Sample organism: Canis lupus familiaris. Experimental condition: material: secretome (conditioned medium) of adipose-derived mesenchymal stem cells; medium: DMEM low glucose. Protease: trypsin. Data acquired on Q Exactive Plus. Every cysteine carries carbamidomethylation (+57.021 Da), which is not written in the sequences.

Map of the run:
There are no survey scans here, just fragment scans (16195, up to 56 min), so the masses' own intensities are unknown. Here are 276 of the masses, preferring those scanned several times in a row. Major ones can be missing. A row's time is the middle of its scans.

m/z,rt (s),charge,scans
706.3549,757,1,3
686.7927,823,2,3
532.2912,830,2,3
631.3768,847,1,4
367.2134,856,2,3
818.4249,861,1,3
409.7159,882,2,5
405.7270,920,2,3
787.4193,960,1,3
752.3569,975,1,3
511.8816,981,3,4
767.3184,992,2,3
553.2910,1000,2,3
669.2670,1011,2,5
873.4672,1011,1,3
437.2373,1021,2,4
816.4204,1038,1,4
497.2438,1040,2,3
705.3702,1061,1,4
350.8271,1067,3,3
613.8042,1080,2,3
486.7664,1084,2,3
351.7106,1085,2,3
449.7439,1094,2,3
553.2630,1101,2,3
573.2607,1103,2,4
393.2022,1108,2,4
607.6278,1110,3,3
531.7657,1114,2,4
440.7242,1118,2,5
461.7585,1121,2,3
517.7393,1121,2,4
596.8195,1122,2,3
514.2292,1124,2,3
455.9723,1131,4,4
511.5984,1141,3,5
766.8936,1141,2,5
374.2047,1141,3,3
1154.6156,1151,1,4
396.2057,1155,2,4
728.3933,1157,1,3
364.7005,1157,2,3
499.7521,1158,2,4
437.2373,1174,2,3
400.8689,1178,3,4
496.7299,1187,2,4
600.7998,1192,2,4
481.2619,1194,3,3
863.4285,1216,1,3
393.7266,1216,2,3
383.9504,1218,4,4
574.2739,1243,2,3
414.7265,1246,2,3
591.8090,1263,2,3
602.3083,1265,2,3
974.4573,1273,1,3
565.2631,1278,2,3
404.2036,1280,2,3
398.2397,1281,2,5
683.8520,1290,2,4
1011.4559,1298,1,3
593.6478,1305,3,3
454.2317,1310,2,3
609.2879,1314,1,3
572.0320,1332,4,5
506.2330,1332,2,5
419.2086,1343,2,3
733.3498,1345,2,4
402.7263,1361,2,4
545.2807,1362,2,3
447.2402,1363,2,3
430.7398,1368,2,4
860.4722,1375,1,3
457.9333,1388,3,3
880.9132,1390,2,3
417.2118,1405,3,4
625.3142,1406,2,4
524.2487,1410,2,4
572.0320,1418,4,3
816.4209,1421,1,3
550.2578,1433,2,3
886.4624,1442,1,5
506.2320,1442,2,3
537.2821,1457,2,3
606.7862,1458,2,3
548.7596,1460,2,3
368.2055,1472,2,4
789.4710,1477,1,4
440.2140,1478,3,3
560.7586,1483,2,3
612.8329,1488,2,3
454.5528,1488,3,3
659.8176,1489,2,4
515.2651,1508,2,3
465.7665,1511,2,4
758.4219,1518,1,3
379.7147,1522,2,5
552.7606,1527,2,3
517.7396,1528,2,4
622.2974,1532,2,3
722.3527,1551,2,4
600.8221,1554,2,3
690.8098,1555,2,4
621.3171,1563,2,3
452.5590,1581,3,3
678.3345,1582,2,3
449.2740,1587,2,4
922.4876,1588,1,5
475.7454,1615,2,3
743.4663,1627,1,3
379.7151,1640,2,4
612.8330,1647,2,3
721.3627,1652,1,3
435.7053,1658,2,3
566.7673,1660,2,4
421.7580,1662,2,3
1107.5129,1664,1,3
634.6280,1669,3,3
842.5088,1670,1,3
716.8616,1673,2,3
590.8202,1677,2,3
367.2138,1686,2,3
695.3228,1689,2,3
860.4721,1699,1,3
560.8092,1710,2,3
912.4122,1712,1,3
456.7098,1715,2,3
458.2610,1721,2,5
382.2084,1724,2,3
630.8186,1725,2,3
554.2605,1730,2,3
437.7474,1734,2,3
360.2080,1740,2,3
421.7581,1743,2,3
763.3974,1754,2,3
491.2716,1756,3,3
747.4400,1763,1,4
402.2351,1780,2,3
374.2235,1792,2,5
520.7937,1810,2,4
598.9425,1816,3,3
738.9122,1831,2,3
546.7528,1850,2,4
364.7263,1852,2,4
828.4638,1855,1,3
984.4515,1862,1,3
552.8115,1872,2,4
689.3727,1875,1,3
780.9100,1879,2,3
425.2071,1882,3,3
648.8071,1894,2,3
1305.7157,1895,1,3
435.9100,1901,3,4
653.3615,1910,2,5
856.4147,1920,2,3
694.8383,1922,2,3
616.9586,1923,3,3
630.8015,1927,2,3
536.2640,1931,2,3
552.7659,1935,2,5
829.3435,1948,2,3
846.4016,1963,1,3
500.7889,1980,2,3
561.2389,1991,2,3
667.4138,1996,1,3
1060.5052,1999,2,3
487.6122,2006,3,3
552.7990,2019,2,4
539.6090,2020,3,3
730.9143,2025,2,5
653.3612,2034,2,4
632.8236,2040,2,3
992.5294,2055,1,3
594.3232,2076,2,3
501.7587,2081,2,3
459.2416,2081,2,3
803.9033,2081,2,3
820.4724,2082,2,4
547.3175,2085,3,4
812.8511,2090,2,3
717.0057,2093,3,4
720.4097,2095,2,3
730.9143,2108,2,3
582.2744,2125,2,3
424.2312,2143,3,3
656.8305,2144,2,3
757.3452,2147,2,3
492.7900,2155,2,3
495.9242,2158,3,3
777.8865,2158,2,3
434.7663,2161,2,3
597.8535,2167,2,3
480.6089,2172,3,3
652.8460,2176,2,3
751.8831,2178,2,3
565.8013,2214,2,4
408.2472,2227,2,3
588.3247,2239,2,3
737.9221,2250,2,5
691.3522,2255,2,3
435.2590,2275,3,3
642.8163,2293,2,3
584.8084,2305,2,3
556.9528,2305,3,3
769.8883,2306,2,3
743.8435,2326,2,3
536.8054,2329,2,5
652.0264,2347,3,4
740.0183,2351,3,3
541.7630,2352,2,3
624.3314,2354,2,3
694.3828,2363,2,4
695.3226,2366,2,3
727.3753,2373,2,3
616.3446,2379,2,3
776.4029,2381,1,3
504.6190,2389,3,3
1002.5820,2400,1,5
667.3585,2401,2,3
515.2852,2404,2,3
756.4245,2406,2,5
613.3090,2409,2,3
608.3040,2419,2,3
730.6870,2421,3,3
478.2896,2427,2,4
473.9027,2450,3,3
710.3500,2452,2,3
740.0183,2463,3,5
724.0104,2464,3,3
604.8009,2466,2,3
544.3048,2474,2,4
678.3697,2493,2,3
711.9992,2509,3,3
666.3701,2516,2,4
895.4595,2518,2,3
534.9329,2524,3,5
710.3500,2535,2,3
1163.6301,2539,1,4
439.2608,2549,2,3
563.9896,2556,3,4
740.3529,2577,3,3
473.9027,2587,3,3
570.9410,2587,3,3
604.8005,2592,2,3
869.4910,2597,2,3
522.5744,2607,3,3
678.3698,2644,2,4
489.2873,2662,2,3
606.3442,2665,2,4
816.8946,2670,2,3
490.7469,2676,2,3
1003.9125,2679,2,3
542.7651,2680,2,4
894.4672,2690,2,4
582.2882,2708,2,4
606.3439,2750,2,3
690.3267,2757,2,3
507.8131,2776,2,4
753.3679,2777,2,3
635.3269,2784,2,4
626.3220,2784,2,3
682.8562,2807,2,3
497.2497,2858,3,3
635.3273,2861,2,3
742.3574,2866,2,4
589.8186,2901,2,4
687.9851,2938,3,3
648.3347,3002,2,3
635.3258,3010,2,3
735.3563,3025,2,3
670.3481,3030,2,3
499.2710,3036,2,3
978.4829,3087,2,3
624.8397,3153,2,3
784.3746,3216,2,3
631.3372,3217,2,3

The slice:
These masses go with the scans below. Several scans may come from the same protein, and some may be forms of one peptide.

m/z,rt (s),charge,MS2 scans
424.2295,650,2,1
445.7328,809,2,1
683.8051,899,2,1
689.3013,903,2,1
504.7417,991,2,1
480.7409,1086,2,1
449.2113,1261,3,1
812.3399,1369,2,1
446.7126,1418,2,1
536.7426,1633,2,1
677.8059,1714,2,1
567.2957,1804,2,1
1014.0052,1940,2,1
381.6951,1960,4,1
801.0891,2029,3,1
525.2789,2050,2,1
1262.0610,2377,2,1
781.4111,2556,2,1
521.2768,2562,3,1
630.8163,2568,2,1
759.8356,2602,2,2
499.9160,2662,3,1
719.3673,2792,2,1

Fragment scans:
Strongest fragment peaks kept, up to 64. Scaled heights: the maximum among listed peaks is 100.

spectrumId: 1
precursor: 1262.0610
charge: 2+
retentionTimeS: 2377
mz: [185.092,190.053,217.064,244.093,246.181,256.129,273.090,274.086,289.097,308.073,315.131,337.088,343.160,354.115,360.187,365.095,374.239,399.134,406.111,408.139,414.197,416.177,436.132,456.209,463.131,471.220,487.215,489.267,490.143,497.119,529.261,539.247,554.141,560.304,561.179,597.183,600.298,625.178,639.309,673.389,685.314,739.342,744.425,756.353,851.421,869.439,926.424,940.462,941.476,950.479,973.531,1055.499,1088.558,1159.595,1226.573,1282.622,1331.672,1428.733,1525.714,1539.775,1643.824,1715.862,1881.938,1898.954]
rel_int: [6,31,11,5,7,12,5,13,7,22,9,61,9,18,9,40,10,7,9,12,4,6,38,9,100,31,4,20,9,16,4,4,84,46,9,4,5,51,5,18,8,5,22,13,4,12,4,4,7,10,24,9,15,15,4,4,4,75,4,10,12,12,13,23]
Candidates, best first: {"(ac)-M(ox)M(ox)CGAPSASQPATADTQAIADQVK": "near certain, 99%"}
Fragment matches: 246.181 is y2 | 374.239 is y3 | 489.267 is y4 | 560.304 is y5 | 673.389 is y6 | 744.425 is y7 | 973.531 is y9 | 1088.558 is y10 | 1159.595 is y11 | 1331.672 is y13 | 1428.733 is y14 | 1643.824 is y16 | 1898.954 is y19 | 190.053 is b1 | 337.088 is b2 | 497.119 is b3 | 554.141 is b4 | 625.178 is b5 | 1539.775 is y15-NH3 | 273.090 is b2-CH4SO | 490.143 is b4-CH4SO | 561.179 is b5-CH4SO | 597.183 is a5 | 185.092 is internal-PS | 244.093 is internal-DQ | 256.129 is internal-APS | 289.097 is internal-CGA | 308.073 is internal-M(ox)C | 315.131 is internal-ADQ | 343.160 is internal-DQV | 365.095 is internal-M(ox)CG | 414.197 is internal-ADQV | 416.177 is internal-ADTQ | 436.132 is internal-M(ox)CGA | 456.209 is internal-PATAD | 471.220 is internal-PSASQ

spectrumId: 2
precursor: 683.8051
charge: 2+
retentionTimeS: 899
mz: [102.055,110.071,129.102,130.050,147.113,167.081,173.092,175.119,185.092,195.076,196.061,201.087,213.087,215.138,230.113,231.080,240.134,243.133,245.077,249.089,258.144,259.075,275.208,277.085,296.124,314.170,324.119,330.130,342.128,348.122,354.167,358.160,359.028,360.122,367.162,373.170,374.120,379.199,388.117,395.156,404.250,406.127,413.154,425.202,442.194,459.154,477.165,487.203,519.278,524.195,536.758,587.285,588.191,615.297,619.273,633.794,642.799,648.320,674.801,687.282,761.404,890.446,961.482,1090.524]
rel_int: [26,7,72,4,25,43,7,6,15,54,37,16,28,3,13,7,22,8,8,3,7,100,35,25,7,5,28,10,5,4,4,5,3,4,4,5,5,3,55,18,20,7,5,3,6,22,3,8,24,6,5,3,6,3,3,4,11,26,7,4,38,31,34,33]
Candidates, best first: {"EM(ox)EAELEDEKK": "near certain, 99%"}
Fragment matches: 147.113 is y1 | 275.208 is y2 | 404.250 is y3 | 519.278 is y4 | 648.320 is y5 | 761.404 is y6 | 890.446 is y7 | 961.482 is y8 | 1090.524 is y9 | 277.085 is b2 | 406.127 is b3 | 477.165 is b4 | 129.102 is y1-H2O | 536.758 is y9-H2O++ | 213.087 is b2-CH4SO | 259.075 is b2-H2O | 342.128 is b3-CH4SO | 388.117 is b3-H2O | 459.154 is b4-H2O | 102.055 is a1 | 249.089 is a2 | 674.801 is parent-H2O++ | 173.092 is internal-EA-CO | 201.087 is internal-EA | 215.138 is internal-EL-CO | 240.134 is internal-EK-H2O | 243.133 is internal-EL | 245.077 is internal-ED | 258.144 is internal-EK | 314.170 is internal-AEL | 330.130 is internal-EAE | 348.122 is internal-M(ox)EA | 358.160 is internal-LED | 373.170 is internal-DEK | 374.120 is internal-EDE | 487.203 is internal-ELED

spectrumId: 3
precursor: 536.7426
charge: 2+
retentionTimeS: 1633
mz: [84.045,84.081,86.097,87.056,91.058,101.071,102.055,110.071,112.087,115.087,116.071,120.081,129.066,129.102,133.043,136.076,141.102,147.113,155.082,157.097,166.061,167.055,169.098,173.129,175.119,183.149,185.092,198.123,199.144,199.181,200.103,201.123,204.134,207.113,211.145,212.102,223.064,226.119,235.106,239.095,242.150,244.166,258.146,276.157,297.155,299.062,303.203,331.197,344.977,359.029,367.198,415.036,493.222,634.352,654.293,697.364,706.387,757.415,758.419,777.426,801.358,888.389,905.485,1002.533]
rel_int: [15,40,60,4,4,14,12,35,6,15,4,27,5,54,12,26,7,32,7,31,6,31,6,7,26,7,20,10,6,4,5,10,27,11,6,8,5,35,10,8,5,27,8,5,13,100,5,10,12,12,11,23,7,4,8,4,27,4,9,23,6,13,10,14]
Candidates, best first: {"SPSFCYSPK": "near certain, 99%"}
Fragment matches: 147.113 is y1 | 244.166 is y2 | 331.197 is y3 | 654.293 is y5 | 801.358 is y6 | 888.389 is y7 | 493.222 is y8++ | 185.092 is b2 | 129.102 is y1-H2O | 157.097 is a2 | 84.081 is imm. K-NH3 | 120.081 is imm. F | 133.043 is imm. C(cam) | 136.076 is imm. Y

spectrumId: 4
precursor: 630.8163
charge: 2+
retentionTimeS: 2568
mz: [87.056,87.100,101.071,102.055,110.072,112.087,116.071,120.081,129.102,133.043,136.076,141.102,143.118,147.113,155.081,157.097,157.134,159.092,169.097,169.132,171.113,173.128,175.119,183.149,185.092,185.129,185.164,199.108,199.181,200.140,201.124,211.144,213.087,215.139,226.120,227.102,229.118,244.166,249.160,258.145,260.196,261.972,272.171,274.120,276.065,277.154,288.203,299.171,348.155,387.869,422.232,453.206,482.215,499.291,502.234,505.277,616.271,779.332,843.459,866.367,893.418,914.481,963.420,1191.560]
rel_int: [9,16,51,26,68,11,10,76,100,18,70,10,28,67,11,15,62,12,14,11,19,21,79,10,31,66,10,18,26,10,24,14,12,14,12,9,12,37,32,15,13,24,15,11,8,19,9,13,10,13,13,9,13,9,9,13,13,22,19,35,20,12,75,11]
Candidates, best first: {"ALIPSYYYDR": "near certain, 99%"}
Fragment matches: 175.119 is y1 | 453.206 is y3 | 616.271 is y4 | 779.332 is y5 | 866.367 is y6 | 963.420 is y7 | 482.215 is y7++ | 185.129 is b2 | 157.134 is a2 | 348.155 is internal-PSY | 112.087 is imm. R-NH3 | 136.076 is imm. Y

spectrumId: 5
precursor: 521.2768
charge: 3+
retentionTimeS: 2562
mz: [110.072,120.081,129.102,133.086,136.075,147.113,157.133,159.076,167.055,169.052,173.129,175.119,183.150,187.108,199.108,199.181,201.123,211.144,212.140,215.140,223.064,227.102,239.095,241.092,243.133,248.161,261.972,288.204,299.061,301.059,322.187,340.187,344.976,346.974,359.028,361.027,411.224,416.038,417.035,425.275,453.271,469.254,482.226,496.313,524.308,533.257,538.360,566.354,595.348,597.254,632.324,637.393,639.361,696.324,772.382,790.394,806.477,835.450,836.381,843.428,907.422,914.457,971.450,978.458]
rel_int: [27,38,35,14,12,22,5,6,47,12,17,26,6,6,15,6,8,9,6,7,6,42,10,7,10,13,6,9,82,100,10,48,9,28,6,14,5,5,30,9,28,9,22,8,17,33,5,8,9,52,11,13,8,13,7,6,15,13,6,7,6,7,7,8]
Candidates, best first: {"IPELLAAGTVDSM(ox)TK": "near certain, 99%"}
Fragment matches: 147.113 is y1 | 248.161 is y2 | 482.226 is y4 | 597.254 is y5 | 696.324 is y6 | 211.144 is b2 | 340.187 is b3 | 453.271 is b4 | 566.354 is b5 | 637.393 is b6 | 129.102 is y1-H2O | 533.257 is y5-CH4SO | 632.324 is y6-CH4SO | 790.394 is y8-CH4SO | 836.381 is y8-H2O | 907.422 is y9-H2O | 978.458 is y10-H2O | 183.150 is a2 | 425.275 is a4 | 538.360 is a5 | 524.308 is internal-PELLA | 595.348 is internal-PELLAA

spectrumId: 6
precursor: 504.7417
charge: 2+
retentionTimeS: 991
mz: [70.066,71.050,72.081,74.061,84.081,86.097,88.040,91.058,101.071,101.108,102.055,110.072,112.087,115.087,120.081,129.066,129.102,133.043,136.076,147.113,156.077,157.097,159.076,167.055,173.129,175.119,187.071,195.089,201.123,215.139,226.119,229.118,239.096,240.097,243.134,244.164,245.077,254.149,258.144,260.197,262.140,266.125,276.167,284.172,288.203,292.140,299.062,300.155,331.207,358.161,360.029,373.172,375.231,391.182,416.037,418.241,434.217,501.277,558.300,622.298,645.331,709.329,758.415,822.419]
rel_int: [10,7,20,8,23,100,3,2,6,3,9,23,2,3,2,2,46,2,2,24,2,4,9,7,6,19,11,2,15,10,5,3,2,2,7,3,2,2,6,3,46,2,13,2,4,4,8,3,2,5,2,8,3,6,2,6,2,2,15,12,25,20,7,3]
Candidates, best first: {"ADLSGM(ox)SGVR": "near certain, 99%"}
Fragment matches: 175.119 is y1 | 331.207 is y3 | 418.241 is y4 | 622.298 is y6 | 709.329 is y7 | 822.419 is y8 | 187.071 is b2 | 300.155 is b3 | 501.277 is y5-CH4SO | 558.300 is y6-CH4SO | 645.331 is y7-CH4SO | 758.415 is y8-CH4SO | 159.076 is a2 | 258.144 is internal-LSG | 373.172 is internal-DLSG | 72.081 is imm. V | 86.097 is imm. L/I | 88.040 is imm. D | 112.087 is imm. R-NH3

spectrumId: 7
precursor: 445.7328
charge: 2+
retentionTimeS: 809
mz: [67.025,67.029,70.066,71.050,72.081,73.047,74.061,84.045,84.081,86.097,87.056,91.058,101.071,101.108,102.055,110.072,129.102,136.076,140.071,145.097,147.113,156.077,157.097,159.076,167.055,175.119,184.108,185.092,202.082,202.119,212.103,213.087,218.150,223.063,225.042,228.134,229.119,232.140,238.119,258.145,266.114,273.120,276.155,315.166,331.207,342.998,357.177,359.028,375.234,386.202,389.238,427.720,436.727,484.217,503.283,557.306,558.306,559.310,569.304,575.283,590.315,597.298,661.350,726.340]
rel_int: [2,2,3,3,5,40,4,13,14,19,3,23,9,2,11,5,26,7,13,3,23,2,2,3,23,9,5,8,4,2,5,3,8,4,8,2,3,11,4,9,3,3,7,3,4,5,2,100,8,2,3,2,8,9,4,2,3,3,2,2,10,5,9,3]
Candidates, best first: {"QTASNLEK": "near certain, 99%"}
Fragment matches: 147.113 is y1 | 276.155 is y2 | 389.238 is y3 | 503.283 is y4 | 590.315 is y5 | 661.350 is y6 | 129.102 is y1-H2O | 258.145 is y2-H2O | 212.103 is b2-H2O | 213.087 is b2-NH3 | 484.217 is b5-H2O | 597.298 is b6-H2O | 726.340 is b7-H2O | 101.071 is a1 | 202.119 is a2 | 436.727 is parent-H2O++ | 273.120 is internal-ASN | 315.166 is internal-SNL | 357.177 is internal-NLE | 386.202 is internal-ASNL | 74.061 is imm. T | 84.045 is imm. E-H2O | 84.081 is imm. K-NH3 | 86.097 is imm. L/I | 87.056 is imm. N | 101.108 is imm. K | 102.055 is imm. E

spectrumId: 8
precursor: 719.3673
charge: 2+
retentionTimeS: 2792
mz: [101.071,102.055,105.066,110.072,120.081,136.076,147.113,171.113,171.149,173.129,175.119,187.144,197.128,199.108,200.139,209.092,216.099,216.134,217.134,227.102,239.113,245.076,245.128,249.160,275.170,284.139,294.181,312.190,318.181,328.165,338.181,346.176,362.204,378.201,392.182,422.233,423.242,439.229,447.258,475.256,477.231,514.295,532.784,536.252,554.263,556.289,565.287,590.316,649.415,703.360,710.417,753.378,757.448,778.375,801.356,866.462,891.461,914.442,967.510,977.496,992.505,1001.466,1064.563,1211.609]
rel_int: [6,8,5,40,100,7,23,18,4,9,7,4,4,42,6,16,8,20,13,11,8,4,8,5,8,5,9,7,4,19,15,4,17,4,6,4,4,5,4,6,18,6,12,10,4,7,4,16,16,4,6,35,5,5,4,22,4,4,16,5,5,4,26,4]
Candidates, best first: {"EPFPTIYIDSQK": "near certain, 99%"}
Fragment matches: 147.113 is y1 | 275.170 is y2 | 362.204 is y3 | 477.231 is y4 | 590.316 is y5 | 753.378 is y6 | 866.462 is y7 | 967.510 is y8 | 1064.563 is y9 | 532.784 is y9++ | 227.102 is b2 | 475.256 is y8-H2O++ | 209.092 is b2-H2O | 554.263 is b5-H2O | 102.055 is a1 | 199.108 is a2 | 346.176 is a3 | 216.099 is internal-SQ | 217.134 is internal-PF-CO | 245.128 is internal-PF | 294.181 is internal-PTI-H2O | 312.190 is internal-PTI | 378.201 is internal-TIY | 392.182 is internal-YID | 101.071 is imm. Q | 120.081 is imm. F | 136.076 is imm. Y

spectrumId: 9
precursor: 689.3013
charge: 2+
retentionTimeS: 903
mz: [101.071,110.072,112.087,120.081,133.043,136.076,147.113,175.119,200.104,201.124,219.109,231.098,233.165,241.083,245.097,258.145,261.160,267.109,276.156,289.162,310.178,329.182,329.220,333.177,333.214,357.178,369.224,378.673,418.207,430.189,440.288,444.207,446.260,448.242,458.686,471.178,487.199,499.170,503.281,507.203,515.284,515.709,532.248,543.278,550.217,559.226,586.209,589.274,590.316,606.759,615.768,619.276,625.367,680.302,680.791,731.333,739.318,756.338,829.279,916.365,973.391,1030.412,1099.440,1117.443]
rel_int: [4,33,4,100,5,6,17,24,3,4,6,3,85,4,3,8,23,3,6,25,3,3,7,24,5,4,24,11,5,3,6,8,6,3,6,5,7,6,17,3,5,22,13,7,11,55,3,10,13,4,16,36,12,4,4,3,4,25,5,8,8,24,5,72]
Candidates, best first: {"FLSGGCHSNENR": "near certain, 99%"}
Fragment matches: 175.119 is y1 | 289.162 is y2 | 418.207 is y3 | 532.248 is y4 | 619.276 is y5 | 756.338 is y6 | 378.673 is y6++ | 916.365 is y7 | 458.686 is y7++ | 973.391 is y8 | 487.199 is y8++ | 1030.412 is y9 | 515.709 is y9++ | 1117.443 is y10 | 559.226 is y10++ | 615.768 is y11++ | 261.160 is b2 | 739.318 is y6-NH3 | 1099.440 is y10-H2O | 550.217 is y10-H2O++ | 606.759 is y11-H2O++ | 233.165 is a2 | 680.302 is parent-H2O++ | 680.791 is parent-NH3++ | 201.124 is internal-LS | 258.145 is internal-LSG | 499.170 is internal-CHSN | 110.072 is imm. H | 112.087 is imm. R-NH3 | 120.081 is imm. F | 133.043 is imm. C(cam)

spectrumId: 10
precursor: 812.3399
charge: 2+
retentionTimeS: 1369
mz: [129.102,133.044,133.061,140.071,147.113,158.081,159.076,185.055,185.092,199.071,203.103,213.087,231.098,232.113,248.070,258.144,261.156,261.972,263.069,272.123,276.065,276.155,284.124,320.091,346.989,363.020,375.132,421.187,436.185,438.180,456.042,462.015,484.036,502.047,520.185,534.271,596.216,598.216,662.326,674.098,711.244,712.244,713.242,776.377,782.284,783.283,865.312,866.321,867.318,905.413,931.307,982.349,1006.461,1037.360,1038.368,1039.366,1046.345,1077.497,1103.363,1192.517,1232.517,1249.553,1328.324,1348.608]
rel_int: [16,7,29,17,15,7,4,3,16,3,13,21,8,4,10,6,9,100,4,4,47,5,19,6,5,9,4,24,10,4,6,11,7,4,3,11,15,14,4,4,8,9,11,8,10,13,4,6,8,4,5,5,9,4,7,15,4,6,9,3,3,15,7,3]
Candidates, best first: {"DCVGDATENQICNK": "near certain, 99%"}
Fragment matches: 147.113 is y1 | 261.156 is y2 | 421.187 is y3 | 534.271 is y4 | 662.326 is y5 | 776.377 is y6 | 905.413 is y7 | 1006.461 is y8 | 1077.497 is y9 | 1192.517 is y10 | 1249.553 is y11 | 1348.608 is y12 | 276.065 is b2 | 375.132 is b3 | 129.102 is y1-H2O | 1232.517 is y11-NH3 | 248.070 is a2 | 272.123 is internal-VGD | 133.044 is imm. C(cam)

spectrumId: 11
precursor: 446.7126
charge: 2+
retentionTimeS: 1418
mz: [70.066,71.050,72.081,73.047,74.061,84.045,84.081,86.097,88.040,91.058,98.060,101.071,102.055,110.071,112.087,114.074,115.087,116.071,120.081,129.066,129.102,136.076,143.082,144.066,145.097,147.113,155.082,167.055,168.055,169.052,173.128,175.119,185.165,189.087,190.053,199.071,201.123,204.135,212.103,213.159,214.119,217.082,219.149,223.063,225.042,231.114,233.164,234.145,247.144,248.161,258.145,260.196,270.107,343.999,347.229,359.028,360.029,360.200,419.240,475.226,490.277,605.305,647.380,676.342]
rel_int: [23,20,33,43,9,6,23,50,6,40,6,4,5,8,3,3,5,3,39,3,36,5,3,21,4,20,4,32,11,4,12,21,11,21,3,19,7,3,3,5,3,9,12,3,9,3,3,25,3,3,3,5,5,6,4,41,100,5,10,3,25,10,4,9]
Candidates, best first: {"DTADAPFR": "near certain, 98%"}
Fragment matches: 175.119 is y1 | 419.240 is y3 | 490.277 is y4 | 605.305 is y5 | 676.342 is y6 | 217.082 is b2 | 199.071 is b2-H2O | 270.107 is b3-H2O | 88.040 is a1 | 189.087 is a2 | 70.066 is imm. P | 74.061 is imm. T | 112.087 is imm. R-NH3 | 120.081 is imm. F

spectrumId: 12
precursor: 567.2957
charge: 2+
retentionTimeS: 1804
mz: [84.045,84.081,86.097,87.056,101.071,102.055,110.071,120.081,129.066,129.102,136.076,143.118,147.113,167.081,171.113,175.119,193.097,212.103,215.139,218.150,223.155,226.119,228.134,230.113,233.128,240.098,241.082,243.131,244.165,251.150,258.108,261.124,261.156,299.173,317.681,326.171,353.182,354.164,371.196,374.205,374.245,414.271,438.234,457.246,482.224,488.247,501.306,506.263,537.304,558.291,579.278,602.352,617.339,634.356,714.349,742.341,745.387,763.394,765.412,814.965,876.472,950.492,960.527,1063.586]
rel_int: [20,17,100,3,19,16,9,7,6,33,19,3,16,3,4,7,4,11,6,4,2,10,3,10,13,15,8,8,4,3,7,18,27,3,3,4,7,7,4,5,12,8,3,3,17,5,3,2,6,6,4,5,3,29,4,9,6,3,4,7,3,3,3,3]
Candidates, best first: {"AGEIIEM(ox)INK": "very likely, 90%", "AGEIEIM(ox)INK": "long shot, 5%"}
Fragment matches, taking the likeliest candidate: 147.113 is y1 | 261.156 is y2 | 374.245 is y3 | 763.394 is y6 | 876.472 is y7 | 129.066 is b2 | 258.108 is b3 | 371.196 is b4 | 129.102 is y1-H2O | 745.387 is y6-H2O | 240.098 is b3-H2O | 353.182 is b4-H2O | 742.341 is b7-H2O | 101.071 is a2 | 230.113 is a3 | 558.291 is parent-H2O++ | 228.134 is internal-IN | 84.045 is imm. E-H2O | 84.081 is imm. K-NH3 | 86.097 is imm. L/I | 87.056 is imm. N | 102.055 is imm. E

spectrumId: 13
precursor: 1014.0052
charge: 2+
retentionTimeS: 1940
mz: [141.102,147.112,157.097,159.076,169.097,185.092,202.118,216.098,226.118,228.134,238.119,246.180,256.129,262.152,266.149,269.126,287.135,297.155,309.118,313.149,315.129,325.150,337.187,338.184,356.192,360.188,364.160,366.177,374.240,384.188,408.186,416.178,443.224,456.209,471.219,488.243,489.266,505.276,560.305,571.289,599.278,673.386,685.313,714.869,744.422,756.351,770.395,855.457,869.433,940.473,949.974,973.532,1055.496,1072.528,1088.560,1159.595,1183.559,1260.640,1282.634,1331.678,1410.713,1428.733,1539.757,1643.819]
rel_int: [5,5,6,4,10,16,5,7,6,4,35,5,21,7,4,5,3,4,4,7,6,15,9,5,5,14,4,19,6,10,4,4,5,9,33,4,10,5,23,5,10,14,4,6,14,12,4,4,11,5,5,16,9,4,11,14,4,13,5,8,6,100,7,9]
Compared with scan 1, the neutral mass is about 496.11 Da lighter. The peaks in common include scan 1's y6, y7, y9, y10, y11, y13, y14 and y16.
Candidates, best first: {"GAPSASQPATADTQAIADQVK": "near certain, 99%"}
Fragment matches: 147.112 is y1 | 246.180 is y2 | 374.240 is y3 | 489.266 is y4 | 560.305 is y5 | 673.386 is y6 | 744.422 is y7 | 973.532 is y9 | 1088.560 is y10 | 1159.595 is y11 | 1260.640 is y12 | 1331.678 is y13 | 1428.733 is y14 | 714.869 is y14++ | 1643.819 is y16 | 949.974 is y19++ | 226.118 is b3 | 313.149 is b4 | 384.188 is b5 | 471.219 is b6 | 599.278 is b7 | 855.457 is y8-NH3 | 1410.713 is y14-H2O | 1539.757 is y15-NH3 | 366.177 is b5-H2O | 356.192 is a5 | 443.224 is a6 | 141.102 is internal-AP-CO | 157.097 is internal-PS-CO | 159.076 is internal-SA | 169.097 is internal-AP | 185.092 is internal-PS | 216.098 is internal-SQ | 228.134 is internal-QV | 238.119 is internal-APS-H2O | 256.129 is internal-APS | 269.126 is internal-ASQ-H2O | 287.135 is internal-ASQ | 297.155 is internal-QPA | 315.129 is internal-ADQ | 416.178 is internal-ADTQ | 456.209 is internal-PATAD

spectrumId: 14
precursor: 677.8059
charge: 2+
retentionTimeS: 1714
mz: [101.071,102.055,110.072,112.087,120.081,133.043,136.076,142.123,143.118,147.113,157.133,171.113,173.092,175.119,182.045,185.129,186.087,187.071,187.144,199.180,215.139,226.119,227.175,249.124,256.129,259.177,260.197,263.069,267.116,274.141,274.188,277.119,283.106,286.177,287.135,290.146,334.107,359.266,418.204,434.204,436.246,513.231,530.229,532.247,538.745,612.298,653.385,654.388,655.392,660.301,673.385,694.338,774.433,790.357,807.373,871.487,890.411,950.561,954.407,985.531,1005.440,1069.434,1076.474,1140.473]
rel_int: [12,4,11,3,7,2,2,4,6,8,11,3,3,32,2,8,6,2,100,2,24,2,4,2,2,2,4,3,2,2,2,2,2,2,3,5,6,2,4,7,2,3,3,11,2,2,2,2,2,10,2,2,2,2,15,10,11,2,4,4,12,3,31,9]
Candidates, best first: {"TIADM(ox)FQNQDR": "near certain, 99%"}
Fragment matches: 175.119 is y1 | 290.146 is y2 | 418.204 is y3 | 532.247 is y4 | 660.301 is y5 | 807.373 is y6 | 954.407 is y7 | 1069.434 is y8 | 1140.473 is y9 | 215.139 is b2 | 286.177 is b3 | 890.411 is y7-CH4SO | 1005.440 is y8-CH4SO | 1076.474 is y9-CH4SO | 530.229 is b5-H2O | 187.144 is a2 | 157.133 is internal-IA-CO | 185.129 is internal-IA | 187.071 is internal-AD | 263.069 is internal-DM(ox) | 334.107 is internal-ADM(ox) | 101.071 is imm. Q | 112.087 is imm. R-NH3 | 120.081 is imm. F

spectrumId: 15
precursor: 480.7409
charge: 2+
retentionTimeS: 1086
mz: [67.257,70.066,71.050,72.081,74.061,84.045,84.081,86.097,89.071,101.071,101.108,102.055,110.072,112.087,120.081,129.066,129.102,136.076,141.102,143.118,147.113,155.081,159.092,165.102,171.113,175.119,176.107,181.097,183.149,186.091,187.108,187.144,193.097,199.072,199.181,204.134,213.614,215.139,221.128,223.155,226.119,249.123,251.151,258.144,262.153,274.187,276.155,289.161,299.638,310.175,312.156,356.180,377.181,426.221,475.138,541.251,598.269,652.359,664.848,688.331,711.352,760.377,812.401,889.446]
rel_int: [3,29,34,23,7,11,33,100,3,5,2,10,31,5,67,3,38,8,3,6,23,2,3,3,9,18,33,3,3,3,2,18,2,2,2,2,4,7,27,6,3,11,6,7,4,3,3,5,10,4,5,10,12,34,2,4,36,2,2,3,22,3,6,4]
Candidates, best first: {"FTIGDHNR at M+1": "near certain, 99%"}
Fragment matches: 175.119 is y1 | 289.161 is y2 | 426.221 is y3 | 541.251 is y4 | 598.269 is y5 | 299.638 is y5++ | 711.352 is y6 | 356.180 is y6++ | 812.401 is y7 | 249.123 is b2 | 221.128 is a2 | 143.118 is internal-IG-CO | 171.113 is internal-IG | 187.144 is internal-TI-CO | 215.139 is internal-TI | 74.061 is imm. T | 86.097 is imm. L/I | 110.072 is imm. H | 112.087 is imm. R-NH3 | 120.081 is imm. F

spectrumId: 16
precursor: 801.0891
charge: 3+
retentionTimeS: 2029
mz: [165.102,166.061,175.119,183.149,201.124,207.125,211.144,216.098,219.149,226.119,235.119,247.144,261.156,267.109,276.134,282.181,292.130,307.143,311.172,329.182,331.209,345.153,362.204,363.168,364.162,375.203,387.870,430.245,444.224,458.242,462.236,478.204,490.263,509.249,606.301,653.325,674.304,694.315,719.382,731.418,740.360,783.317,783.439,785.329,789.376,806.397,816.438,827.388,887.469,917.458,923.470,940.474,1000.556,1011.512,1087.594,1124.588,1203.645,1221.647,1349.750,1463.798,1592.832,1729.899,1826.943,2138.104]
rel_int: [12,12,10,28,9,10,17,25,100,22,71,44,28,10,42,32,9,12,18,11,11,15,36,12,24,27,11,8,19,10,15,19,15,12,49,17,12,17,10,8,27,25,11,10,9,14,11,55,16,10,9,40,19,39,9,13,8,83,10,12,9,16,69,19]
Candidates, best first: {"VFQSLPHENKPLALSSYQTNK": "near certain, 99%"}
Fragment matches: 261.156 is y2 | 362.204 is y3 | 490.263 is y4 | 653.325 is y5 | 740.360 is y6 | 827.388 is y7 | 940.474 is y8 | 1011.512 is y9 | 1124.588 is y10 | 1221.647 is y11 | 1349.750 is y12 | 1463.798 is y13 | 1592.832 is y14 | 1729.899 is y15 | 1826.943 is y16 | 247.144 is b2 | 375.203 is b3 | 462.236 is b4 | 1203.645 is y11-H2O | 2138.104 is y19-NH3 | 444.224 is b4-H2O | 219.149 is a2 | 183.149 is internal-LP-CO | 201.124 is internal-SL | 207.125 is internal-PH-CO | 211.144 is internal-LP | 216.098 is internal-QS | 235.119 is internal-PH | 267.109 is internal-HE | 276.134 is internal-FQ | 282.181 is internal-PLA | 292.130 is internal-YQ | 311.172 is internal-QSL-H2O | 329.182 is internal-QSL | 363.168 is internal-FQS | 364.162 is internal-PHE | 478.204 is internal-PHEN | 509.249 is internal-HENK | 606.301 is internal-PHENK

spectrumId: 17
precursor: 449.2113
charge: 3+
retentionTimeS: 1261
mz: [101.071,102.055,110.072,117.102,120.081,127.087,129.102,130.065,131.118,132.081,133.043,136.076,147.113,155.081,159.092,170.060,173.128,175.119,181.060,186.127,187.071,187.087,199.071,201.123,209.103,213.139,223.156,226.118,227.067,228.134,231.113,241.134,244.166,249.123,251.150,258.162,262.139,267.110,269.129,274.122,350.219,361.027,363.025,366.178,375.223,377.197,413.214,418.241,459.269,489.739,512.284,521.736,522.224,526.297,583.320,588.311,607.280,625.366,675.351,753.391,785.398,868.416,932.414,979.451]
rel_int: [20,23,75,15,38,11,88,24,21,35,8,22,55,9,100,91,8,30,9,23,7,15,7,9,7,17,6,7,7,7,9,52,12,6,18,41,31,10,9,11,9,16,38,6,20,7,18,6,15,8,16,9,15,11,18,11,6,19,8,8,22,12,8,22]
Candidates, best first: {"WVQDSM(ox)AHLDK": "near certain, 99%"}
Fragment matches: 147.113 is y1 | 262.139 is y2 | 375.223 is y3 | 512.284 is y4 | 583.320 is y5 | 932.414 is y8 | 129.102 is y1-H2O | 753.391 is y7-CH4SO | 868.416 is y8-CH4SO | 521.736 is y9-H2O++ | 522.224 is y9-NH3++ | 258.162 is a2 | 366.178 is internal-HLD | 101.071 is imm. Q | 110.072 is imm. H | 159.092 is imm. W
Probable co-eluting peptide: LCVLHEK, 2+, precursor 449.74. Ions: 274.122 is b2 | 413.214 is y3 | 526.297 is y4 | 625.366 is y5 | 785.398 is y6

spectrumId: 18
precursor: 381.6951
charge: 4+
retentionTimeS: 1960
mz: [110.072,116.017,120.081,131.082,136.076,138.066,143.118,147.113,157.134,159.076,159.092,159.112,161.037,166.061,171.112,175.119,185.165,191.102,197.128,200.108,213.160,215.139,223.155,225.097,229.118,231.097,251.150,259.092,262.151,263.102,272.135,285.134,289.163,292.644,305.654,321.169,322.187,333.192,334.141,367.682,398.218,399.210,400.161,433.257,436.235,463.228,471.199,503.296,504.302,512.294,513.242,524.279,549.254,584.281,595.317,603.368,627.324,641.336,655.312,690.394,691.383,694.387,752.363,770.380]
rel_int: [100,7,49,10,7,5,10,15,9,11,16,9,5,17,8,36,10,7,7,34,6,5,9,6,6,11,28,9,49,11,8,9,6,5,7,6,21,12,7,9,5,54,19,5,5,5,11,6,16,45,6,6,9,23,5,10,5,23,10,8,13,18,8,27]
Candidates, best first: {"ALHFDAVEEIHSR": "near certain, 99%"}
Fragment matches: 175.119 is y1 | 262.151 is y2 | 399.210 is y3 | 200.108 is y3++ | 512.294 is y4 | 641.336 is y5 | 321.169 is y5++ | 770.380 is y6 | 322.187 is b3 | 584.281 is b5 | 292.644 is b5++ | 191.102 is y3-H2O++ | 752.363 is y6-H2O | 157.134 is a2 | 143.118 is internal-AV-CO | 171.112 is internal-AV | 223.155 is internal-LH-CO | 225.097 is internal-HS | 229.118 is internal-VE | 231.097 is internal-EE-CO | 251.150 is internal-LH | 259.092 is internal-EE | 263.102 is internal-FD | 285.134 is internal-HF | 334.141 is internal-FDA | 398.218 is internal-LHF | 400.161 is internal-HFD | 471.199 is internal-HFDA | 513.242 is internal-LHFD | 110.072 is imm. H | 120.081 is imm. F

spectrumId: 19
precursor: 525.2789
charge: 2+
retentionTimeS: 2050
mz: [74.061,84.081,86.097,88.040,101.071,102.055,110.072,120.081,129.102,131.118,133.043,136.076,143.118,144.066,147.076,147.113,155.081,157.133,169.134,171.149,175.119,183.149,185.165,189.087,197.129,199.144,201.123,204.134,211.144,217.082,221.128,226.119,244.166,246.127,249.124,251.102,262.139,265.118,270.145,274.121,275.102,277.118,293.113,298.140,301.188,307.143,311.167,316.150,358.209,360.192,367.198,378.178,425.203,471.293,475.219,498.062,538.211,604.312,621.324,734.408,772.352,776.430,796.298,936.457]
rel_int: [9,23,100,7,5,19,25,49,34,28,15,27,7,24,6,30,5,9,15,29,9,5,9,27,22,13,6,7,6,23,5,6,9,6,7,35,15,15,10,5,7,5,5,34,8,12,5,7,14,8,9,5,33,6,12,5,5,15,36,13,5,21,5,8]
Candidates, best first: {"LCGTFLGGPK": "very likely, 90%"}
Fragment matches: 147.113 is y1 | 244.166 is y2 | 301.188 is y3 | 358.209 is y4 | 471.293 is y5 | 776.430 is y8 | 936.457 is y9 | 274.121 is b2 | 129.102 is y1-H2O | 246.127 is a2 | 74.061 is imm. T | 84.081 is imm. K-NH3 | 86.097 is imm. L/I | 120.081 is imm. F | 133.043 is imm. C(cam)

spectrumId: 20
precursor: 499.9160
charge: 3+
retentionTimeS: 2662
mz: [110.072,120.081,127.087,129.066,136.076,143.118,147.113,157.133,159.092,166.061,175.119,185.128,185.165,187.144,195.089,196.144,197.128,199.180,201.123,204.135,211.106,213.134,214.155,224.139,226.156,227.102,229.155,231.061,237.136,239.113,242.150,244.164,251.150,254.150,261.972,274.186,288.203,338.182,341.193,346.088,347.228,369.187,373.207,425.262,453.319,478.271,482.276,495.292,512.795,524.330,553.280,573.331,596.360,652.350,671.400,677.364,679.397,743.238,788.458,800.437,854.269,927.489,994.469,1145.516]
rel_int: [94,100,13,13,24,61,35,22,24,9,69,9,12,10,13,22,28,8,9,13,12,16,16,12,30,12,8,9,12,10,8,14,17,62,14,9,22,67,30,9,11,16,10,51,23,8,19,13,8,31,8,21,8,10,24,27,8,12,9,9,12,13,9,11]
Candidates, best first: {"(+26)-VQVDDDEFVHLR": "very likely, 90%"}
Fragment matches: 175.119 is y1 | 288.203 is y2 | 425.262 is y3 | 213.134 is y3++ | 524.330 is y4 | 671.400 is y5 | 800.437 is y6 | 1145.516 is y9 | 254.150 is b2 | 226.156 is a2 | 346.088 is internal-DDD | 110.072 is imm. H | 120.081 is imm. F

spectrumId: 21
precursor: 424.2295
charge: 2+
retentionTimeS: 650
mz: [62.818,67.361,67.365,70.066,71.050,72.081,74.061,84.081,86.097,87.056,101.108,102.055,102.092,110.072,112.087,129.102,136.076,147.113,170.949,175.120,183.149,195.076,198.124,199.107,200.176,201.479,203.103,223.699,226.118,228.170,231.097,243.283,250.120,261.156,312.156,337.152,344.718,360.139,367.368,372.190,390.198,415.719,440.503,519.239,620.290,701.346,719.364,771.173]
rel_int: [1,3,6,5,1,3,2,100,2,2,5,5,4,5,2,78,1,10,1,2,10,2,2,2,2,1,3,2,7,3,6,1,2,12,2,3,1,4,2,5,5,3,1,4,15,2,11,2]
Candidates, best first: {"KVTEENK": "near certain, 99%"}
Fragment matches: 147.113 is y1 | 261.156 is y2 | 390.198 is y3 | 519.239 is y4 | 620.290 is y5 | 719.364 is y6 | 228.170 is b2 | 701.346 is b6 | 129.102 is y1-H2O | 372.190 is y3-H2O | 101.108 is a1 | 200.176 is a2 | 415.719 is parent-NH3++ | 360.139 is internal-TEE | 72.081 is imm. V | 74.061 is imm. T | 84.081 is imm. K-NH3 | 87.056 is imm. N | 102.055 is imm. E

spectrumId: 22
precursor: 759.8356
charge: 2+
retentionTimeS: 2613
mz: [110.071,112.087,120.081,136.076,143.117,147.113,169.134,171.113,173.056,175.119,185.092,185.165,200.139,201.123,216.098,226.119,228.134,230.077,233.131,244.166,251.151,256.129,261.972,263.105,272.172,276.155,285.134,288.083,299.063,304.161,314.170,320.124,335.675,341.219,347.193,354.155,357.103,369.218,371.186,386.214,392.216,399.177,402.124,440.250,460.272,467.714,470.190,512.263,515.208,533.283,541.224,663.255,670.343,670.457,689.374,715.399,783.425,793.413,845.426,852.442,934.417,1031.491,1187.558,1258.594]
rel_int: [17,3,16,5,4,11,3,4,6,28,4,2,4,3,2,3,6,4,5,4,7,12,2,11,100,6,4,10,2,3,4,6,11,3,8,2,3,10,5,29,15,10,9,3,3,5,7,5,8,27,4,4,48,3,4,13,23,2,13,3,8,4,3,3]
Candidates, best first: no confident match

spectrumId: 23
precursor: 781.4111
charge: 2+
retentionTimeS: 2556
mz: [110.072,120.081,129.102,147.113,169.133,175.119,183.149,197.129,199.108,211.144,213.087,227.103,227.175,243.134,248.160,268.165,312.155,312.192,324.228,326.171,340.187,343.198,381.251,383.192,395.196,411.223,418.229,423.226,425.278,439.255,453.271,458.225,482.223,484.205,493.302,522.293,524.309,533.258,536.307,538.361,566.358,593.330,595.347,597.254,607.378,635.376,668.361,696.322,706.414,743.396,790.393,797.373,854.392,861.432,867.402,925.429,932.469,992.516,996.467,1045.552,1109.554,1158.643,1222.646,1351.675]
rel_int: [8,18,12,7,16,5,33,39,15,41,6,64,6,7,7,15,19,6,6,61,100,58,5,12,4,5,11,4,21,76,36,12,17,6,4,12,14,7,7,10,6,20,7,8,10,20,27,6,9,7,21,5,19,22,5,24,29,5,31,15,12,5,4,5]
Same neutral mass as scan 5, at another charge and at about the same time. Recurring here: that scan's b3, b4, b5, y1, y2, y4, y5 and y6.
Candidates, best first: {"IPELLAAGTVDSM(ox)TK": "near certain, 99%"}
Fragment matches: 147.113 is y1 | 248.160 is y2 | 395.196 is y3 | 482.223 is y4 | 597.254 is y5 | 696.322 is y6 | 797.373 is y7 | 854.392 is y8 | 925.429 is y9 | 996.467 is y10 | 1109.554 is y11 | 1222.646 is y12 | 1351.675 is y13 | 211.144 is b2 | 340.187 is b3 | 453.271 is b4 | 566.358 is b5 | 129.102 is y1-H2O | 418.229 is y4-CH4SO | 533.258 is y5-CH4SO | 790.393 is y8-CH4SO | 861.432 is y9-CH4SO | 932.469 is y10-CH4SO | 1045.552 is y11-CH4SO | 1158.643 is y12-CH4SO | 183.149 is a2 | 312.192 is a3 | 425.278 is a4 | 538.361 is a5 | 524.309 is internal-PELLA | 595.347 is internal-PELLAA

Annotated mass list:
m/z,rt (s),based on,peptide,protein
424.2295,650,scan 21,KVTEENK,THBS1
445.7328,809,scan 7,QTASNLEK,a variant or close relative of MYH9
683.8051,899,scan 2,EM(ox)EAELEDEKK,MYH9
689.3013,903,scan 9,FLSGGCHSNENR,TFPI2
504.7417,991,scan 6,ADLSGM(ox)SGVR,Serpin domain-containing protein (A0A8C0T2X2)
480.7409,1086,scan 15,FTIGDHNR at M+1,WD repeat-containing protein 1 (A0A8C0SLU8)
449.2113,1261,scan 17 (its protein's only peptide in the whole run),WVQDSM(ox)AHLDK,CCL2 (rests on one peptide)
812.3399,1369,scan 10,DCVGDATENQICNK,THBS1
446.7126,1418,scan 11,DTADAPFR,Serpin domain-containing protein (A0A8C0T2X2)
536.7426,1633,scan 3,SPSFCYSPK,TFPI2
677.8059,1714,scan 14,TIADM(ox)FQNQDR,FKBP10
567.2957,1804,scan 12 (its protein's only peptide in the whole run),AGEIIEM(ox)INK,NME7 (rests on one peptide)
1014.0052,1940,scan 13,GAPSASQPATADTQAIADQVK,CSTB
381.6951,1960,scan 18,ALHFDAVEEIHSR,Serpin domain-containing protein (A0A8C0T2X2)
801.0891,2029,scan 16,VFQSLPHENKPLALSSYQTNK,CSTB
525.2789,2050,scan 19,LCGTFLGGPK,Cathepsin B (A0A8C0TG06)
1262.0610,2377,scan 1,(ac)-M(ox)M(ox)CGAPSASQPATADTQAIADQVK,CSTB
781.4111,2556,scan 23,IPELLAAGTVDSM(ox)TK,Serpin domain-containing protein (A0A8C0T2X2)
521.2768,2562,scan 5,IPELLAAGTVDSM(ox)TK,Serpin domain-containing protein (A0A8C0T2X2)
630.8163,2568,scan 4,ALIPSYYYDR,TFPI2
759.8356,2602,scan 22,unassigned,-
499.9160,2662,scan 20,(+26)-VQVDDDEFVHLR,CSTB
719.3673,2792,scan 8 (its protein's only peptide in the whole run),EPFPTIYIDSQK,NARS1 (rests on one peptide)

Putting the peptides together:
- Scans 1, 13, 16 and 20: 4 peptides of Cystatin B (CSTB, A0A8C0PP51). These scans cover residues 1-24 and 57-89 of its 98 residues.
- Scans 2 and 7: 2 peptides of Myosin-9 (MYH9, Q258K2) or of its close relatives.
- Scans 3, 4 and 9: 3 peptides of Tissue factor pathway inhibitor (TFPI2, A0A8C0S961). These scans cover residues 48-57, 125-136 and 152-160 of its 235 residues.
- Scans 5, 6, 11, 18 and 23: 4 peptides of Serpin domain-containing protein (A0A8C0T2X2). These scans cover residues 121-133, 208-222, 243-250 and 365-374 of its 513 residues.
- Scans 10 and 21: 2 peptides of Thrombospondin-1 (THBS1, A0A8I3PPU8). These scans cover residues 588-594 and 818-831 of its 1458 residues.